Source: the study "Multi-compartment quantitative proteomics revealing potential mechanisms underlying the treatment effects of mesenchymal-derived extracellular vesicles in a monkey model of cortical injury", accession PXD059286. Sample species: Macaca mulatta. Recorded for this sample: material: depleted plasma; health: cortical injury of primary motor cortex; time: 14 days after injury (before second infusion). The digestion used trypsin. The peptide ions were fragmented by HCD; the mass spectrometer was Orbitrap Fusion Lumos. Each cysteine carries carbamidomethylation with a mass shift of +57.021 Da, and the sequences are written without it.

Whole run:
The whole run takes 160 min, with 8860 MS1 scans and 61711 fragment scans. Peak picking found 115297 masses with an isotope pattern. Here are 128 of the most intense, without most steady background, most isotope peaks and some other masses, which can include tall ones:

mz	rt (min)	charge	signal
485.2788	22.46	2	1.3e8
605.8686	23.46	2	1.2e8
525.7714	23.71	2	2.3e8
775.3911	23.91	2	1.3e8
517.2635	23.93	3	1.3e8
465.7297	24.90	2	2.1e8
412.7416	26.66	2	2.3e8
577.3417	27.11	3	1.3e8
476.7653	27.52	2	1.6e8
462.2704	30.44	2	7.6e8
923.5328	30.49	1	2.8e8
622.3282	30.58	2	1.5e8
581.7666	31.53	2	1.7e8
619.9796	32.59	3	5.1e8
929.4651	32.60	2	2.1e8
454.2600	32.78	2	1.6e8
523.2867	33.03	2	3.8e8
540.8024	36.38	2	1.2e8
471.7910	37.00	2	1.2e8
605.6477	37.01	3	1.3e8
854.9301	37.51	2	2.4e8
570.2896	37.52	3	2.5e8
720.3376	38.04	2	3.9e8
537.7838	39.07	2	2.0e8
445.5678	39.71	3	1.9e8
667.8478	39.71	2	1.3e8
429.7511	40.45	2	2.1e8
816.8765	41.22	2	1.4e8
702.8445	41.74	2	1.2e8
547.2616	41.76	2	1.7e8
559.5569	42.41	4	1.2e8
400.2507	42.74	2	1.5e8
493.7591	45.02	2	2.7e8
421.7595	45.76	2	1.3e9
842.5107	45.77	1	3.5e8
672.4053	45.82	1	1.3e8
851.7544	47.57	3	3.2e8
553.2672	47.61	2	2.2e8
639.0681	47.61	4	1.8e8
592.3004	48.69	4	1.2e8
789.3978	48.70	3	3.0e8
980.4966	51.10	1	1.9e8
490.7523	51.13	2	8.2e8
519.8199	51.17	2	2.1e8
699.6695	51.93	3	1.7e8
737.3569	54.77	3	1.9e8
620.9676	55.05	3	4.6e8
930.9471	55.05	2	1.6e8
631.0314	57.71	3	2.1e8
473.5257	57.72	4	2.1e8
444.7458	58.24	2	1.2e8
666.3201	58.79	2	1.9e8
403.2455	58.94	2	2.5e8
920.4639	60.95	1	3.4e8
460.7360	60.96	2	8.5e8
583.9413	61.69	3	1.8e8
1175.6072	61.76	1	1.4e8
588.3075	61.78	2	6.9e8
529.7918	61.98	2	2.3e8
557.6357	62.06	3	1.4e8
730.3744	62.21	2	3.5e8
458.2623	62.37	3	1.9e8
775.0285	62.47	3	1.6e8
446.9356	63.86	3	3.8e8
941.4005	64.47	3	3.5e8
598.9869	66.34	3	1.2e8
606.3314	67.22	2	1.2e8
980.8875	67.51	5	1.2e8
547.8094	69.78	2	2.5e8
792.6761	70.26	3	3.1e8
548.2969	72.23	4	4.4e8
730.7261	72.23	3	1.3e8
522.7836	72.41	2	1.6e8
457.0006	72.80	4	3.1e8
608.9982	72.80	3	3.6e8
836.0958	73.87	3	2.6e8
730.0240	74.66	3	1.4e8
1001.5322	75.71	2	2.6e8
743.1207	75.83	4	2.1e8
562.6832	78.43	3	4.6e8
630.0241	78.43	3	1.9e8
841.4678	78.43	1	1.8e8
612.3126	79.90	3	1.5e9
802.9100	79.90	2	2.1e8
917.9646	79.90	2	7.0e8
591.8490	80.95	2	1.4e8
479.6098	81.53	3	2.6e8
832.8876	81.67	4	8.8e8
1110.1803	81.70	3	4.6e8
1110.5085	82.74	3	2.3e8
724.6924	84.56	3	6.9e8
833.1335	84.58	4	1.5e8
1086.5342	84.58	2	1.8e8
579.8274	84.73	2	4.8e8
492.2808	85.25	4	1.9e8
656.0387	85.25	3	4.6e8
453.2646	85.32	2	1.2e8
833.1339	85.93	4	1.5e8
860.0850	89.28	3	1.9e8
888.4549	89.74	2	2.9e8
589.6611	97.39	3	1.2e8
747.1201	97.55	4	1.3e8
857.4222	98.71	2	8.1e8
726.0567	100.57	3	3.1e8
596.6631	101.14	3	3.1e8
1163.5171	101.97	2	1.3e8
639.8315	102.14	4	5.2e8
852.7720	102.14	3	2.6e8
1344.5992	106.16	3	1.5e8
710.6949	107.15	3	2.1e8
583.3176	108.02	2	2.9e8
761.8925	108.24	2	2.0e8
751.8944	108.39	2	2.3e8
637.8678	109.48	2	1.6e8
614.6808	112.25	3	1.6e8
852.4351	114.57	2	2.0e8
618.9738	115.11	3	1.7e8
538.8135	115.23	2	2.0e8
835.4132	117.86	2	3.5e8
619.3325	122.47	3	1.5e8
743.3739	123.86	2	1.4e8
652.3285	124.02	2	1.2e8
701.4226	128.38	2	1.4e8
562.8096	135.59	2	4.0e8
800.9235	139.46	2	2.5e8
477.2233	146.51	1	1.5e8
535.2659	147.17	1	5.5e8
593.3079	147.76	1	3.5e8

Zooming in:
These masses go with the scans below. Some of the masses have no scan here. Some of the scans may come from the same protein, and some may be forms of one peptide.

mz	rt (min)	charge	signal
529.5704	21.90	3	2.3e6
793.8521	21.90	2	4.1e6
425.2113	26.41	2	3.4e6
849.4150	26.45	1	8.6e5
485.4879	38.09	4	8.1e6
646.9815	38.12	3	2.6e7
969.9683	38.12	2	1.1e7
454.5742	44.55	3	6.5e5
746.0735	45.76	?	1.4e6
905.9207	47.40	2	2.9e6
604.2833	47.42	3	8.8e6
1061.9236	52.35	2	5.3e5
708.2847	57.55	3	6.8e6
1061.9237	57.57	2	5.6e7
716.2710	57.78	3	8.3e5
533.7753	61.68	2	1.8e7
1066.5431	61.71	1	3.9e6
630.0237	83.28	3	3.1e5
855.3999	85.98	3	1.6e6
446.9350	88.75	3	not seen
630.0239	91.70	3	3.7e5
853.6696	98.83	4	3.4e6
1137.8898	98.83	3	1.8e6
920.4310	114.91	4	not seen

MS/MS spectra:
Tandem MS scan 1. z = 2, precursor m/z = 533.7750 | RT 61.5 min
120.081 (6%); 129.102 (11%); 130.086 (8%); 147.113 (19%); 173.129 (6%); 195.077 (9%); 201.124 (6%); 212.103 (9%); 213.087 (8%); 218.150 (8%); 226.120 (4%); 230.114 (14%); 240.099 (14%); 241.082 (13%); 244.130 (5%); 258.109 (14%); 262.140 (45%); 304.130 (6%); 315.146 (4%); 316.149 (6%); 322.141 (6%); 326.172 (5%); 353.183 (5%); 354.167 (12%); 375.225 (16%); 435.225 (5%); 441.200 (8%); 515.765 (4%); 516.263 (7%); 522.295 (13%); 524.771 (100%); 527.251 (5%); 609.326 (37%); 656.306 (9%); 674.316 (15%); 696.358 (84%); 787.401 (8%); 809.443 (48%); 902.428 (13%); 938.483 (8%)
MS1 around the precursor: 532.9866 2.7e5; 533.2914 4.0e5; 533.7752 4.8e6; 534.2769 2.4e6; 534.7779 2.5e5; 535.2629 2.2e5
Identified fragments:
120.081 immonium F
129.102 y1-H2O
130.086 y1-NH3
147.113 y1
173.129 int(LS-CO)
201.124 int(LS)
230.114 a2
240.099 b2-H2O
241.082 b2-NH3
244.130 y2-H2O
258.109 b2
262.140 y2
304.130 int(SSF-H2O)
322.141 int(SSF)
353.183 b3-H2O
354.167 b3-NH3
375.225 y3
435.225 int(LSSF)
441.200 b4-NH3
522.295 y4
524.771 prec-H2O++
527.251 b5-H2O
609.326 y5
674.316 b6-H2O
696.358 y6
787.401 b7-H2O
809.443 y7
902.428 b8-H2O
938.483 y8
First choice: QELSSFIDK
Estimated confidence: 0.99
Next best: -
Protein: Vitamin D-binding protein (GC, G7MT44)

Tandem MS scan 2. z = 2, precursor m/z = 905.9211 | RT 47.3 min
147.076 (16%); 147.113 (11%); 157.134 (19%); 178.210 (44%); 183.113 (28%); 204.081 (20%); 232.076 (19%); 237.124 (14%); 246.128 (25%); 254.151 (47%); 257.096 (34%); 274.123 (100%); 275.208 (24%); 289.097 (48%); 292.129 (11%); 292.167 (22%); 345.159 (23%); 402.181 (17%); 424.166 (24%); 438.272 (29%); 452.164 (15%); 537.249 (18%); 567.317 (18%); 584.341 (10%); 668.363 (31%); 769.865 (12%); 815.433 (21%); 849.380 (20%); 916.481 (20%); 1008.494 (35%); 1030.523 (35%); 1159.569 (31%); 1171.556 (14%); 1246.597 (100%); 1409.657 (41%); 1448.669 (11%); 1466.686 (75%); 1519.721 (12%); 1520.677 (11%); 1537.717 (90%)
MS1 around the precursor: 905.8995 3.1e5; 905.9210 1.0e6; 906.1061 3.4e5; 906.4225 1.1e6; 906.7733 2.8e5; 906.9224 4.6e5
Identified fragments:
147.113 y1
204.081 int(CA-CO)
232.076 int(CA)
246.128 a2
274.123 b2
275.208 y2
289.097 int(CAG)
292.129 int(AGY)
292.167 int(YK)
345.159 b3
402.181 b4
438.272 y3
452.164 int(CAGY)
567.317 y4
668.363 y5
815.433 y6
849.380 y14++
916.481 y7
1030.523 y8
1159.569 y9
1246.597 y10
1409.657 y11
1448.669 y12-H2O
1466.686 y12
1519.721 y13-H2O
1537.717 y13
First choice: LCAGYSENTFTEYKK
Estimated confidence: 0.99
Next best: -
Protein: Vitamin D-binding protein (GC, G7MT44)

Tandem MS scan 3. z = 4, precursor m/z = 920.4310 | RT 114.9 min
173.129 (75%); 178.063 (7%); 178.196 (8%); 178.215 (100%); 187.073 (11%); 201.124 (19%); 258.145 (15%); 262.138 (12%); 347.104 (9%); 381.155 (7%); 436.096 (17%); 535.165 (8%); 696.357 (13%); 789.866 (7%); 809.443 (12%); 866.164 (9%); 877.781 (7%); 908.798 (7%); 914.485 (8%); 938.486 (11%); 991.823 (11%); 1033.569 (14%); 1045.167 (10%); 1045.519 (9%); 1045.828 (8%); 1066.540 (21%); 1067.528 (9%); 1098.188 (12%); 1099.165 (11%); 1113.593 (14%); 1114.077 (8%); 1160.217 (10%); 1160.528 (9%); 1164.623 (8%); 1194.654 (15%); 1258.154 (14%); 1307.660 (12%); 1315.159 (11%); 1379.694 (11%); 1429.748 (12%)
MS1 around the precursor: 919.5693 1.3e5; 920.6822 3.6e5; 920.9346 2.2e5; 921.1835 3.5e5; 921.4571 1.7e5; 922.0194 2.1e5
Compared with scan 1, this peptide measures about 2612.16 Da heavier. The peaks in common include scan 1's y2, y6, y7 and y8.
Identified fragments:
173.129 a2
187.073 int(GE)
201.124 b2
258.145 b3
262.138 y2
347.104 int(GEC)
436.096 int(CCD)
535.165 int(CCDV)
696.357 y6
809.443 y7
938.486 y8
1066.540 y9
1098.188 y28+++
1160.217 y30+++
1194.654 y10
1315.159 y23++
1379.694 y24++
First choice: SLGECCDVEDSTTCFNTKGPLLKQELSSFIDK
Estimated confidence: 0.90
Next best: -
Protein: Vitamin D-binding protein (GC, G7MT44)

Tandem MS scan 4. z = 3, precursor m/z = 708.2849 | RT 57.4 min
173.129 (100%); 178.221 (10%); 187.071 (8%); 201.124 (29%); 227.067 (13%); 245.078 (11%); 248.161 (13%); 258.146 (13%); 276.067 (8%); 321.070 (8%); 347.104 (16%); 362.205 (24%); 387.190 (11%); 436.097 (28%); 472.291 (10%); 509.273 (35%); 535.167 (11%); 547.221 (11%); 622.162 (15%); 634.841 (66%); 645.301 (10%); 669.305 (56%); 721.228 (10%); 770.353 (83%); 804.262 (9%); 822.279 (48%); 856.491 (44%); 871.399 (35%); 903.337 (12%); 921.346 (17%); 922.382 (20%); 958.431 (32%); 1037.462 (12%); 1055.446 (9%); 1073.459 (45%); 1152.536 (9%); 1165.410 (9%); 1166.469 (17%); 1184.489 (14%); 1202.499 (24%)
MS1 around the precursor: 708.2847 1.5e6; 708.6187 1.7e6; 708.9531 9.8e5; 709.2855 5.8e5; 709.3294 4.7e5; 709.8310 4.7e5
Identified fragments:
173.129 a2
187.071 int(GE)
201.124 b2
227.067 int(ED-H2O)
245.078 int(ED)
248.161 y2
258.146 b3
276.067 int(CD)
321.070 int(CC)
347.104 int(GEC)
362.205 y3
387.190 b4
436.097 int(CCD)
509.273 y4
535.167 int(CCDV)
547.221 b5
669.305 y5
770.353 y6
804.262 b7-H2O
822.279 b7
871.399 y7
903.337 b8-H2O
921.346 b8
958.431 y8
1055.446 y9-H2O
1073.459 y9
1165.410 b10
1184.489 y10-H2O
1202.499 y10
First choice: SLGECCDVEDSTTCFNTK
Estimated confidence: 0.99
Next best: -
Protein: Vitamin D-binding protein (GC, G7MT44)

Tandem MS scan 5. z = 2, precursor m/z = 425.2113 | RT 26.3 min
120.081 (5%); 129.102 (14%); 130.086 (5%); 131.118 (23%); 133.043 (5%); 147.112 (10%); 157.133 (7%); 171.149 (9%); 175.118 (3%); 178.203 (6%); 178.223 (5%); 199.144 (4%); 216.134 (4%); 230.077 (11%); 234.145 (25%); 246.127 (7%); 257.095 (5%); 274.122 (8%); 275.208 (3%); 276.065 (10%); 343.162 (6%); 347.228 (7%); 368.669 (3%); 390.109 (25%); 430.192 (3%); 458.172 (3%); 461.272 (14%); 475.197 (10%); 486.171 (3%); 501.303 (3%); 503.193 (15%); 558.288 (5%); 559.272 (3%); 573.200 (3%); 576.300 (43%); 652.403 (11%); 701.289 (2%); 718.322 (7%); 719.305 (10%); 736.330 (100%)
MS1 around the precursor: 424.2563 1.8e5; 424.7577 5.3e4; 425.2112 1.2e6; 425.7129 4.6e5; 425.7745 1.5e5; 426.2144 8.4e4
Identified fragments:
129.102 y1-H2O
130.086 y1-NH3
133.043 immonium C(cam)
147.112 y1
216.134 y2-H2O
230.077 int(DN)
234.145 y2
246.127 a2
274.122 b2
276.065 int(CD)
343.162 int(DNL)
347.228 y3
368.669 y6++
390.109 int(CDN)
430.192 int(DNLS)
461.272 y4
475.197 a4
503.193 b4
558.288 y5-H2O
559.272 y5-NH3
576.300 y5
718.322 y6-H2O
719.305 y6-NH3
736.330 y6
First choice: LCDNLSK
Estimated confidence: 0.99
Next best: -
Protein: Vitamin D-binding protein (GC, G7MT44)

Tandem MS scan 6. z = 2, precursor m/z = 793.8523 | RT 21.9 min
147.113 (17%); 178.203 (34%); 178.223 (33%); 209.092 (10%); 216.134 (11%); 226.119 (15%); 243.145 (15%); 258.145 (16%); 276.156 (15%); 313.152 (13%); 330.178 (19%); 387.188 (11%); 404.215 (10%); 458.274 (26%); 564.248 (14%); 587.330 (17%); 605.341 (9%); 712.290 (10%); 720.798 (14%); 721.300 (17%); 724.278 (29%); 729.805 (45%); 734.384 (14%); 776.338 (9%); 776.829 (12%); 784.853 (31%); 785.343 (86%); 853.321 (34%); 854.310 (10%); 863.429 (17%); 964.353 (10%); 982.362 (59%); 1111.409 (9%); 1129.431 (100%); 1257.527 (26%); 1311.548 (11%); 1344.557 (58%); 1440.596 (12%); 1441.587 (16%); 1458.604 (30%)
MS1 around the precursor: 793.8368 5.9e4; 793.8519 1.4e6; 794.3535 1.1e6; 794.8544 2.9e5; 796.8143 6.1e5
Identified fragments:
147.113 y1
216.134 int(SK)
226.119 b2-NH3
243.145 b2
258.145 y2-H2O
276.156 y2
313.152 b3-NH3
330.178 b3
387.188 y3-NH3
404.215 y3
458.274 b4
564.248 y4
587.330 b5-H2O
605.341 b5
712.290 b11-NH3++
720.798 b11++
721.300 b11++ M+1
724.278 y5
729.805 y11++
734.384 b6
784.853 prec-H2O++
785.343 prec-NH3++
853.321 y6
863.429 b7
964.353 y7-H2O
982.362 y7
1129.431 y8
1257.527 y9
1311.548 b10
1344.557 y10
1440.596 b11
1441.587 y11-NH3
1458.604 y11
First choice: KNSKFEECCQEK
Estimated confidence: 0.99
Next best: -
Protein: Vitamin D-binding protein (GC, G7MT44)

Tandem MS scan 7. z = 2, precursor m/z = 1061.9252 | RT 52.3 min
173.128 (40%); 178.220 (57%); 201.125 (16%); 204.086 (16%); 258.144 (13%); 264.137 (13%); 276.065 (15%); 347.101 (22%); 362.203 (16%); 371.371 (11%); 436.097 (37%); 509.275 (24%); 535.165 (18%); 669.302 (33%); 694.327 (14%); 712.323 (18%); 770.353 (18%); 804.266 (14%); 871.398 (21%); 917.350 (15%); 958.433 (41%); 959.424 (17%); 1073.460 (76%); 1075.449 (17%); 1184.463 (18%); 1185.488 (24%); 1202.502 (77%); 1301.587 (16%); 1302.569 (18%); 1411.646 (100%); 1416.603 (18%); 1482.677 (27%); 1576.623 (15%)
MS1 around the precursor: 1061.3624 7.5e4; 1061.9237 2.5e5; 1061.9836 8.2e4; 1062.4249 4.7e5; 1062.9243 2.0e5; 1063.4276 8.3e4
Same neutral mass as scan 4, at another charge, but 5 min earlier. Recurring here: scan 4's y3, y4, y5, y6, y7, y8, y9 and y10.
Identified fragments:
173.128 a2
201.125 b2
258.144 b3
276.065 int(CD)
347.101 int(GEC)
362.203 y3
436.097 int(CCD)
509.275 y4
535.165 int(CCDV)
669.302 y5
770.353 y6
804.266 b7-H2O
871.398 y7
958.433 y8
1073.460 y9
1185.488 y10-NH3
1202.502 y10
1301.587 y11
1416.603 y12
1576.623 y13
First choice: SLGECCDVEDSTTCFNTK
Estimated confidence: 0.99
Next best: -
Protein: Vitamin D-binding protein (GC, G7MT44)

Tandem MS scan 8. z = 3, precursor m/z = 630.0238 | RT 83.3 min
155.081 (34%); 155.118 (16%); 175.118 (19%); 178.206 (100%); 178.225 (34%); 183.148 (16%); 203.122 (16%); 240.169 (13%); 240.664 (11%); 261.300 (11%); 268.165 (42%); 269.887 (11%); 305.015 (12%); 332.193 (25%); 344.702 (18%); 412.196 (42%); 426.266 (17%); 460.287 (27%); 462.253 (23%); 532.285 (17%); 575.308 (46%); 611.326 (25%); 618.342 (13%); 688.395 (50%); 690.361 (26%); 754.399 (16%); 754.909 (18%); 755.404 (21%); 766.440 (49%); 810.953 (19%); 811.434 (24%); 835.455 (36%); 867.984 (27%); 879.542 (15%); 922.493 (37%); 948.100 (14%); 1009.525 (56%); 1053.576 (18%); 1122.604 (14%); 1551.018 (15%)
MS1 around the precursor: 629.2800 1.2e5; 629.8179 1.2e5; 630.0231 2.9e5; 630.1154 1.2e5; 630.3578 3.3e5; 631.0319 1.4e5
Identified fragments:
155.081 b2
240.169 a3
268.165 b3
332.193 y3
344.702 y6++
460.287 y4
575.308 y5
688.395 y6
690.361 y12++
754.399 y13++
766.440 b7
810.953 y14++
835.455 y7
879.542 b8
922.493 y8
1009.525 y9
1053.576 b10
1122.604 y10
First choice: GPLLKQELSSFIDKGQK
Estimated confidence: 0.99
Next best: -
Protein: Vitamin D-binding protein (GC, G7MT44)

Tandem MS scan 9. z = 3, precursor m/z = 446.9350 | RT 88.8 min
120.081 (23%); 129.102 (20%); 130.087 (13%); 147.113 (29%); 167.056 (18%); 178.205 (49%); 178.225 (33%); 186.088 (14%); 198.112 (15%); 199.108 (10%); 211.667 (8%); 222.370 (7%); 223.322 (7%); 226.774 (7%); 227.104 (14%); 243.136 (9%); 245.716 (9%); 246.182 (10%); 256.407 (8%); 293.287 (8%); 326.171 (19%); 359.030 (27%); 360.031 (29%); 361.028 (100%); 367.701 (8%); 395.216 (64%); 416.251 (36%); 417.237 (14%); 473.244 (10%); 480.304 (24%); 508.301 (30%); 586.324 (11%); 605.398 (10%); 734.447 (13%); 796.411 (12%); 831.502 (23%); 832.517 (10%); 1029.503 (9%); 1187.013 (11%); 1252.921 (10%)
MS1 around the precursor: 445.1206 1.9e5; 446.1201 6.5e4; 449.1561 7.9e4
Identified fragments:
120.081 immonium F
129.102 y1-H2O
130.087 y1-NH3
147.113 y1
198.112 b3++
246.182 y2
326.171 int(PEV)
367.701 b6++
395.216 b3
416.251 y7++
417.237 b7++
473.244 int(PEVF)
480.304 a4
508.301 b4
586.324 int(PEVFL)
605.398 y5
734.447 y6
831.502 y7
First choice: RTHLPEVFLVK
Estimated confidence: 0.99
Next best: -
Protein: Vitamin D-binding protein (GC, G7MT44)

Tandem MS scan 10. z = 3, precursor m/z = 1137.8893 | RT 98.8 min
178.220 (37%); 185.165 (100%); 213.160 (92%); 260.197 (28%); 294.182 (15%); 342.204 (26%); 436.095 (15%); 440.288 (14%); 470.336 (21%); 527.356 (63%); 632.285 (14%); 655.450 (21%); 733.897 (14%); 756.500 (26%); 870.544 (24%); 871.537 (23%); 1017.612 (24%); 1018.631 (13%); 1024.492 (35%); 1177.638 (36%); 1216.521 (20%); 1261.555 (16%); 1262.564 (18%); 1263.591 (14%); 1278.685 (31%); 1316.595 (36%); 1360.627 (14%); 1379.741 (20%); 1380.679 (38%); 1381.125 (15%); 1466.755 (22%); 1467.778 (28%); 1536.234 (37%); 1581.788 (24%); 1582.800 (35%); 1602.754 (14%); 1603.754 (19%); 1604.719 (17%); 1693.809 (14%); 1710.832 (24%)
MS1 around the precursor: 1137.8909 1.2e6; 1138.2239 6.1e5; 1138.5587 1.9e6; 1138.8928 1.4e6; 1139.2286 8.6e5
Identified fragments:
185.165 a2
213.160 b2
260.197 y2
342.204 b3
436.095 int(CCD)
440.288 int(PTLK)
470.336 y4
527.356 y5
655.450 y6
733.897 y13++
756.500 y7
870.544 y8
1017.612 y9
1177.638 y10
1262.564 b22-H2O++
1263.591 y22-H2O++
1278.685 y11
1379.741 y12
1466.755 y13
1581.788 y14
1582.800 y14 M+1
1602.754 b14
1603.754 b14 M+1
1693.809 y15-NH3
1710.832 y15
First choice: VLEPTLKSLGECCDVEDSTTCFNTKGPLLK
Estimated confidence: 0.99
Next best: -
Protein: Vitamin D-binding protein (GC, G7MT44)

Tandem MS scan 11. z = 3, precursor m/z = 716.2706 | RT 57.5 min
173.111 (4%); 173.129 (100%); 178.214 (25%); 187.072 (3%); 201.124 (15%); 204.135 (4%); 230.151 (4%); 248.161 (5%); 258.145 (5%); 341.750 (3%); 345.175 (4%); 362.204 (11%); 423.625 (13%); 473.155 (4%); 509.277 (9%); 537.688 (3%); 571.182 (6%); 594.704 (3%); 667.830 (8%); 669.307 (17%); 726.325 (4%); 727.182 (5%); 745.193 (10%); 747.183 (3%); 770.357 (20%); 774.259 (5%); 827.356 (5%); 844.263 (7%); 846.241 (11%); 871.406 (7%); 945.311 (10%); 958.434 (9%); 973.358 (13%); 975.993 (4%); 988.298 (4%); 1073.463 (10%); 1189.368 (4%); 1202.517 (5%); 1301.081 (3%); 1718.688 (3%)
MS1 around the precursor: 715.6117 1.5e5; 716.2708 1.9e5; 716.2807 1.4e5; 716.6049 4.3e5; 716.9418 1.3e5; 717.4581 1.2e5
Against scan 7, the neutral mass is about 23.95 Da heavier. Shared peaks include scan 7's y3, y4, y5, y6, y7, y8, y9 and y10.
Identified fragments:
173.129 a2
201.124 b2
230.151 a3
248.161 y2
258.145 b3
345.175 y3-NH3
362.204 y3
509.277 y4
571.182 b5
669.307 y5
770.357 y6
846.241 b7
871.406 y7
945.311 b8
958.434 y8
1073.463 y9
1189.368 b10
1202.517 y10
1718.688 y14-H2O
First choice: SLGECCDVEDSTTCFNTK plus an aluminium ion in place of three protons (+23.958 Da), site not determined
Estimated confidence: 0.90
Next best: -
Protein: Vitamin D-binding protein (GC, G7MT44)

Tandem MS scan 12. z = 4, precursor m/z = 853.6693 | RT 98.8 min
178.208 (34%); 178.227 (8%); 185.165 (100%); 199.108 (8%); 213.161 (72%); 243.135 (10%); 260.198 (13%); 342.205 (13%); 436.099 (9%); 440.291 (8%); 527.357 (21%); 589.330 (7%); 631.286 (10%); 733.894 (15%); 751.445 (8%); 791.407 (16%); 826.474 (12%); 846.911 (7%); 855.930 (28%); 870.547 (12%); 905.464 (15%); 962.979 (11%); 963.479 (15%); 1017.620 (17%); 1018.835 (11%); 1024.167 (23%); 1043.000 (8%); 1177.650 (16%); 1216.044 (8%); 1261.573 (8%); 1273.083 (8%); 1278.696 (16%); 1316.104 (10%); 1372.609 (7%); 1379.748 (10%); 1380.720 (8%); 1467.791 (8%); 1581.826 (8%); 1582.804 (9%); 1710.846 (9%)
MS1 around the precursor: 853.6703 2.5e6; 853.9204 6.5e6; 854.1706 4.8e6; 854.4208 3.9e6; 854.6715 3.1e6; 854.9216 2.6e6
Same neutral mass as scan 10, in a different charge state and at about the same time. Recurring here: that scan's y5, y8, y9, y10, y11, y12, y13++ and y15.
Identified fragments:
185.165 a2
199.108 int(PT)
213.161 b2
243.135 int(LE)
260.198 y2
342.205 b3
436.099 int(CCD)
440.291 int(PTLK)
527.357 y5
589.330 y10++
733.894 y13++
791.407 y14++
855.930 y15++
870.547 y8
905.464 y16++
962.979 y17++
963.479 y17++ M+1
1017.620 y9
1024.167 y27+++
1043.000 y18++
1177.650 y10
1216.044 y21++
1278.696 y11
1316.104 y23++
1379.748 y12
1710.846 y15
First choice: VLEPTLKSLGECCDVEDSTTCFNTKGPLLK
Estimated confidence: 0.99
Next best: -
Protein: Vitamin D-binding protein (GC, G7MT44)

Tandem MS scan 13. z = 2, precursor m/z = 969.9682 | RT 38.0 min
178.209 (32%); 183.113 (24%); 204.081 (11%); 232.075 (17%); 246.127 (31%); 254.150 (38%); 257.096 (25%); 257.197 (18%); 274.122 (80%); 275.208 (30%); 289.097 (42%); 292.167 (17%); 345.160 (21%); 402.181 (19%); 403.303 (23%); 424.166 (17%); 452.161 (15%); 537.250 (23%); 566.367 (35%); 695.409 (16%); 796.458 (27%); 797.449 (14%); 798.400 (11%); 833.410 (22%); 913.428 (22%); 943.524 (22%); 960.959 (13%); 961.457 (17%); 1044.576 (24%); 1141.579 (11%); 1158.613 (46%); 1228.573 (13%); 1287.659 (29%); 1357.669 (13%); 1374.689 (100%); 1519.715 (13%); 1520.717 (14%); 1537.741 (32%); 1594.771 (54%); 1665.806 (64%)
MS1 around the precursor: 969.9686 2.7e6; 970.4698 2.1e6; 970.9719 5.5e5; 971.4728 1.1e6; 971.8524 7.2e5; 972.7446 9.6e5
Relative to scan 2, this peptide measures about 128.09 Da heavier. The peaks in common include that scan's b2, b3, b4 and y2. Moved by the same mass: scan 2's y3 to 566.367 (y4 here), y4 to 695.409 (y5 here), y5 to 796.458 (y6 here), y6 to 943.524 (y7 here), y7 to 1044.576 (y8 here).
Identified fragments:
204.081 int(CA-CO)
232.075 int(CA)
246.127 a2
257.197 y2-H2O
274.122 b2
275.208 y2
289.097 int(CAG)
292.167 int(YK)
345.160 b3
402.181 b4
403.303 y3
452.161 int(CAGY)
566.367 y4
695.409 y5
796.458 y6
833.410 y14++
913.428 y15++
943.524 y7
960.959 prec-H2O++
961.457 prec-NH3++
1044.576 y8
1141.579 y9-NH3
1158.613 y9
1287.659 y10
1357.669 y11-NH3
1374.689 y11
1520.717 y12-NH3
1537.741 y12
1594.771 y13
1665.806 y14
First choice: LCAGYSENTFTEYKKK
Estimated confidence: 0.99
Next best: -
Protein: Vitamin D-binding protein (GC, G7MT44)

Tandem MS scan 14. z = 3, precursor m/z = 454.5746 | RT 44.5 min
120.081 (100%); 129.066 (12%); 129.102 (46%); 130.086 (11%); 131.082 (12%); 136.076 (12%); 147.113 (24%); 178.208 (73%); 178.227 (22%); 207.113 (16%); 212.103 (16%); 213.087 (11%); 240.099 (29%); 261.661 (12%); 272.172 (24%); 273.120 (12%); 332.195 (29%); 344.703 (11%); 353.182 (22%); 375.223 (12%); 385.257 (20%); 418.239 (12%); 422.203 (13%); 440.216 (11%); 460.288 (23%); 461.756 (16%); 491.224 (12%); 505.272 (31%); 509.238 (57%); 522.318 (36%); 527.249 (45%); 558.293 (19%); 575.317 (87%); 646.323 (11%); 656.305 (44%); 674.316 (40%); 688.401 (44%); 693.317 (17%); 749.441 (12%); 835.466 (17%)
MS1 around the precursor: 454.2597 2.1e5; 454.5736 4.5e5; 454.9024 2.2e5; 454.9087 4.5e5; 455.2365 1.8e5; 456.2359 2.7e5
Against scan 8, this peptide measures about 526.35 Da lighter. The peaks in common include that scan's y3, y4, y5, y6, y6++ and y7. Moved by the same mass: scan 8's b7 to 240.099 (b2 here).
Identified fragments:
120.081 immonium F
129.102 y1-H2O
130.086 y1-NH3
147.113 y1
212.103 a2
240.099 b2
332.195 y3
344.703 y6++
353.182 b3
418.239 y7++
422.203 b4-H2O
440.216 b4
460.288 y4
461.756 y8++
505.272 y9++
509.238 b5-H2O
527.249 b5
558.293 y5-NH3
575.317 y5
646.323 a6
656.305 b6-H2O
674.316 b6
688.401 y6
835.466 y7
First choice: QE(-h2o)LSSFIDKGQK
Estimated confidence: 0.75
Next best: QELS(-h2o)SFIDKGQK [0.10]; something else [0.15]
Positional isomers that this scan does not fully resolve.
Protein: Vitamin D-binding protein (GC, G7MT44)

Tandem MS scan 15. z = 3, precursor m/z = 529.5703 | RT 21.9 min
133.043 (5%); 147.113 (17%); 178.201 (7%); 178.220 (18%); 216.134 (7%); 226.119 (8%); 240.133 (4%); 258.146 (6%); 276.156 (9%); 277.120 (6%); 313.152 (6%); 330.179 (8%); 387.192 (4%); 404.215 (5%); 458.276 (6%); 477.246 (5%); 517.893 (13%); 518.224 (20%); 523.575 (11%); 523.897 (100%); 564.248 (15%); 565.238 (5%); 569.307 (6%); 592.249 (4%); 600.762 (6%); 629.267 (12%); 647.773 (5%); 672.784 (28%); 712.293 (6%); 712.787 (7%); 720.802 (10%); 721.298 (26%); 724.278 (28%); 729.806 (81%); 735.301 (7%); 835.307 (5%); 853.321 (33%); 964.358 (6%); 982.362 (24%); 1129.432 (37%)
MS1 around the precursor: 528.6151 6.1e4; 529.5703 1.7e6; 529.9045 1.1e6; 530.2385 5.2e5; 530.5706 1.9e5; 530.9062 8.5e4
The same neutral mass as scan 6, at another charge and at about the same time. Recurring here: that scan's y2, y3, y4, y5, y6, y7, y8 and y11++.
Identified fragments:
133.043 immonium C(cam)
147.113 y1
216.134 int(SK)
226.119 b2-NH3
258.146 y2-H2O
276.156 y2
277.120 int(FE)
313.152 b3-NH3
330.179 b3
387.192 y3-NH3
404.215 y3
458.276 b4
477.246 int(NSKF)
523.897 prec-NH3+++
564.248 y4
592.249 b9++
629.267 y9++
672.784 y10++
712.293 b11-NH3++
720.802 b11++
721.298 y11-NH3++
724.278 y5
729.806 y11++
835.307 y6-H2O
853.321 y6
964.358 y7-H2O
982.362 y7
1129.432 y8
First choice: KNSKFEECCQEK
Estimated confidence: 0.99
Next best: -
Protein: Vitamin D-binding protein (GC, G7MT44)

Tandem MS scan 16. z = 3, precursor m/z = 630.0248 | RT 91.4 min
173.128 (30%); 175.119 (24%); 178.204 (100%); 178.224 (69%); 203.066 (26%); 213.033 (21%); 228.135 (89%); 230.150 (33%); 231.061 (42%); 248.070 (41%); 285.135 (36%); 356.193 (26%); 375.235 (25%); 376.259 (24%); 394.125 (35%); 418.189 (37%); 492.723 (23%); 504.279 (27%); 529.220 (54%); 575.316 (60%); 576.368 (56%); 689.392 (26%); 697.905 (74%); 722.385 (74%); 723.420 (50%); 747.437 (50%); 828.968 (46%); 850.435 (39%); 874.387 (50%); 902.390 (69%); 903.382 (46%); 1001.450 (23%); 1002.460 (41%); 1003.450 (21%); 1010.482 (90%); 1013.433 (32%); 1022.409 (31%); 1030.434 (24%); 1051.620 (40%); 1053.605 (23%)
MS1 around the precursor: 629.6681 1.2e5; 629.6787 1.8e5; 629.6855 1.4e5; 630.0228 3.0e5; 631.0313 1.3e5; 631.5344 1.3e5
Identified fragments:
575.316 y5
1053.605 b10
First choice: GPLLKQELSSFIDKGQK
Estimated confidence: 0.60
Next best: something else [0.40]
Protein: Vitamin D-binding protein (GC, G7MT44), if the peptide is right

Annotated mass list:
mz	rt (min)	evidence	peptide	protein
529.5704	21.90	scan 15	KNSKFEECCQEK	Vitamin D-binding protein (G7MT44)
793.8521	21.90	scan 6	KNSKFEECCQEK	Vitamin D-binding protein (G7MT44)
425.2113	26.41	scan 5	LCDNLSK	Vitamin D-binding protein (G7MT44)
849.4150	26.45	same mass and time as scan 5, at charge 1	LCDNLSK	Vitamin D-binding protein (G7MT44)
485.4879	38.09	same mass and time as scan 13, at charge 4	LCAGYSENTFTEYKKK	Vitamin D-binding protein (G7MT44)
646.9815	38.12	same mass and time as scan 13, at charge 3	LCAGYSENTFTEYKKK	Vitamin D-binding protein (G7MT44)
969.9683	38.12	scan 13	LCAGYSENTFTEYKKK	Vitamin D-binding protein (G7MT44)
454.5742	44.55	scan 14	QE(-h2o)LSSFIDKGQK (site uncertain)	Vitamin D-binding protein (G7MT44)
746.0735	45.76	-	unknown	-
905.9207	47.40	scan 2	LCAGYSENTFTEYKK	Vitamin D-binding protein (G7MT44)
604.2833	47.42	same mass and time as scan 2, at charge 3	LCAGYSENTFTEYKK	Vitamin D-binding protein (G7MT44)
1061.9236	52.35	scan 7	SLGECCDVEDSTTCFNTK	Vitamin D-binding protein (G7MT44)
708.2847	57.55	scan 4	SLGECCDVEDSTTCFNTK	Vitamin D-binding protein (G7MT44)
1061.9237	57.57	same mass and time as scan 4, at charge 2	SLGECCDVEDSTTCFNTK	Vitamin D-binding protein (G7MT44)
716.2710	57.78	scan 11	SLGECCDVEDSTTCFNTK, carrying an aluminium ion in place of three protons (+23.958 Da) at an undetermined site	Vitamin D-binding protein (G7MT44)
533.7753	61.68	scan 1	QELSSFIDK	Vitamin D-binding protein (G7MT44)
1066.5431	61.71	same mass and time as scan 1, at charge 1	QELSSFIDK	Vitamin D-binding protein (G7MT44)
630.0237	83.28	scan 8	GPLLKQELSSFIDKGQK	Vitamin D-binding protein (G7MT44)
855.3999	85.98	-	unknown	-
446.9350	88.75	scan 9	RTHLPEVFLVK	Vitamin D-binding protein (G7MT44)
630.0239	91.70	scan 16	GPLLKQELSSFIDKGQK (uncertain)	Vitamin D-binding protein (G7MT44), if the peptide is right
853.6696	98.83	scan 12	VLEPTLKSLGECCDVEDSTTCFNTKGPLLK	Vitamin D-binding protein (G7MT44)
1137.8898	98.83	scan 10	VLEPTLKSLGECCDVEDSTTCFNTKGPLLK	Vitamin D-binding protein (G7MT44)
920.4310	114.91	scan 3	SLGECCDVEDSTTCFNTKGPLLKQELSSFIDK	Vitamin D-binding protein (G7MT44)

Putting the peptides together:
- Scans 1, 2, 3, 4, 5, 6, 7, 8, 9, 10, 11, 12, 13, 14 and 15: 11 peptides of Vitamin D-binding protein (GC, G7MT44). These scans cover residues 301-319 and 369-437 of its 490 residues. Scan 16 may belong here too.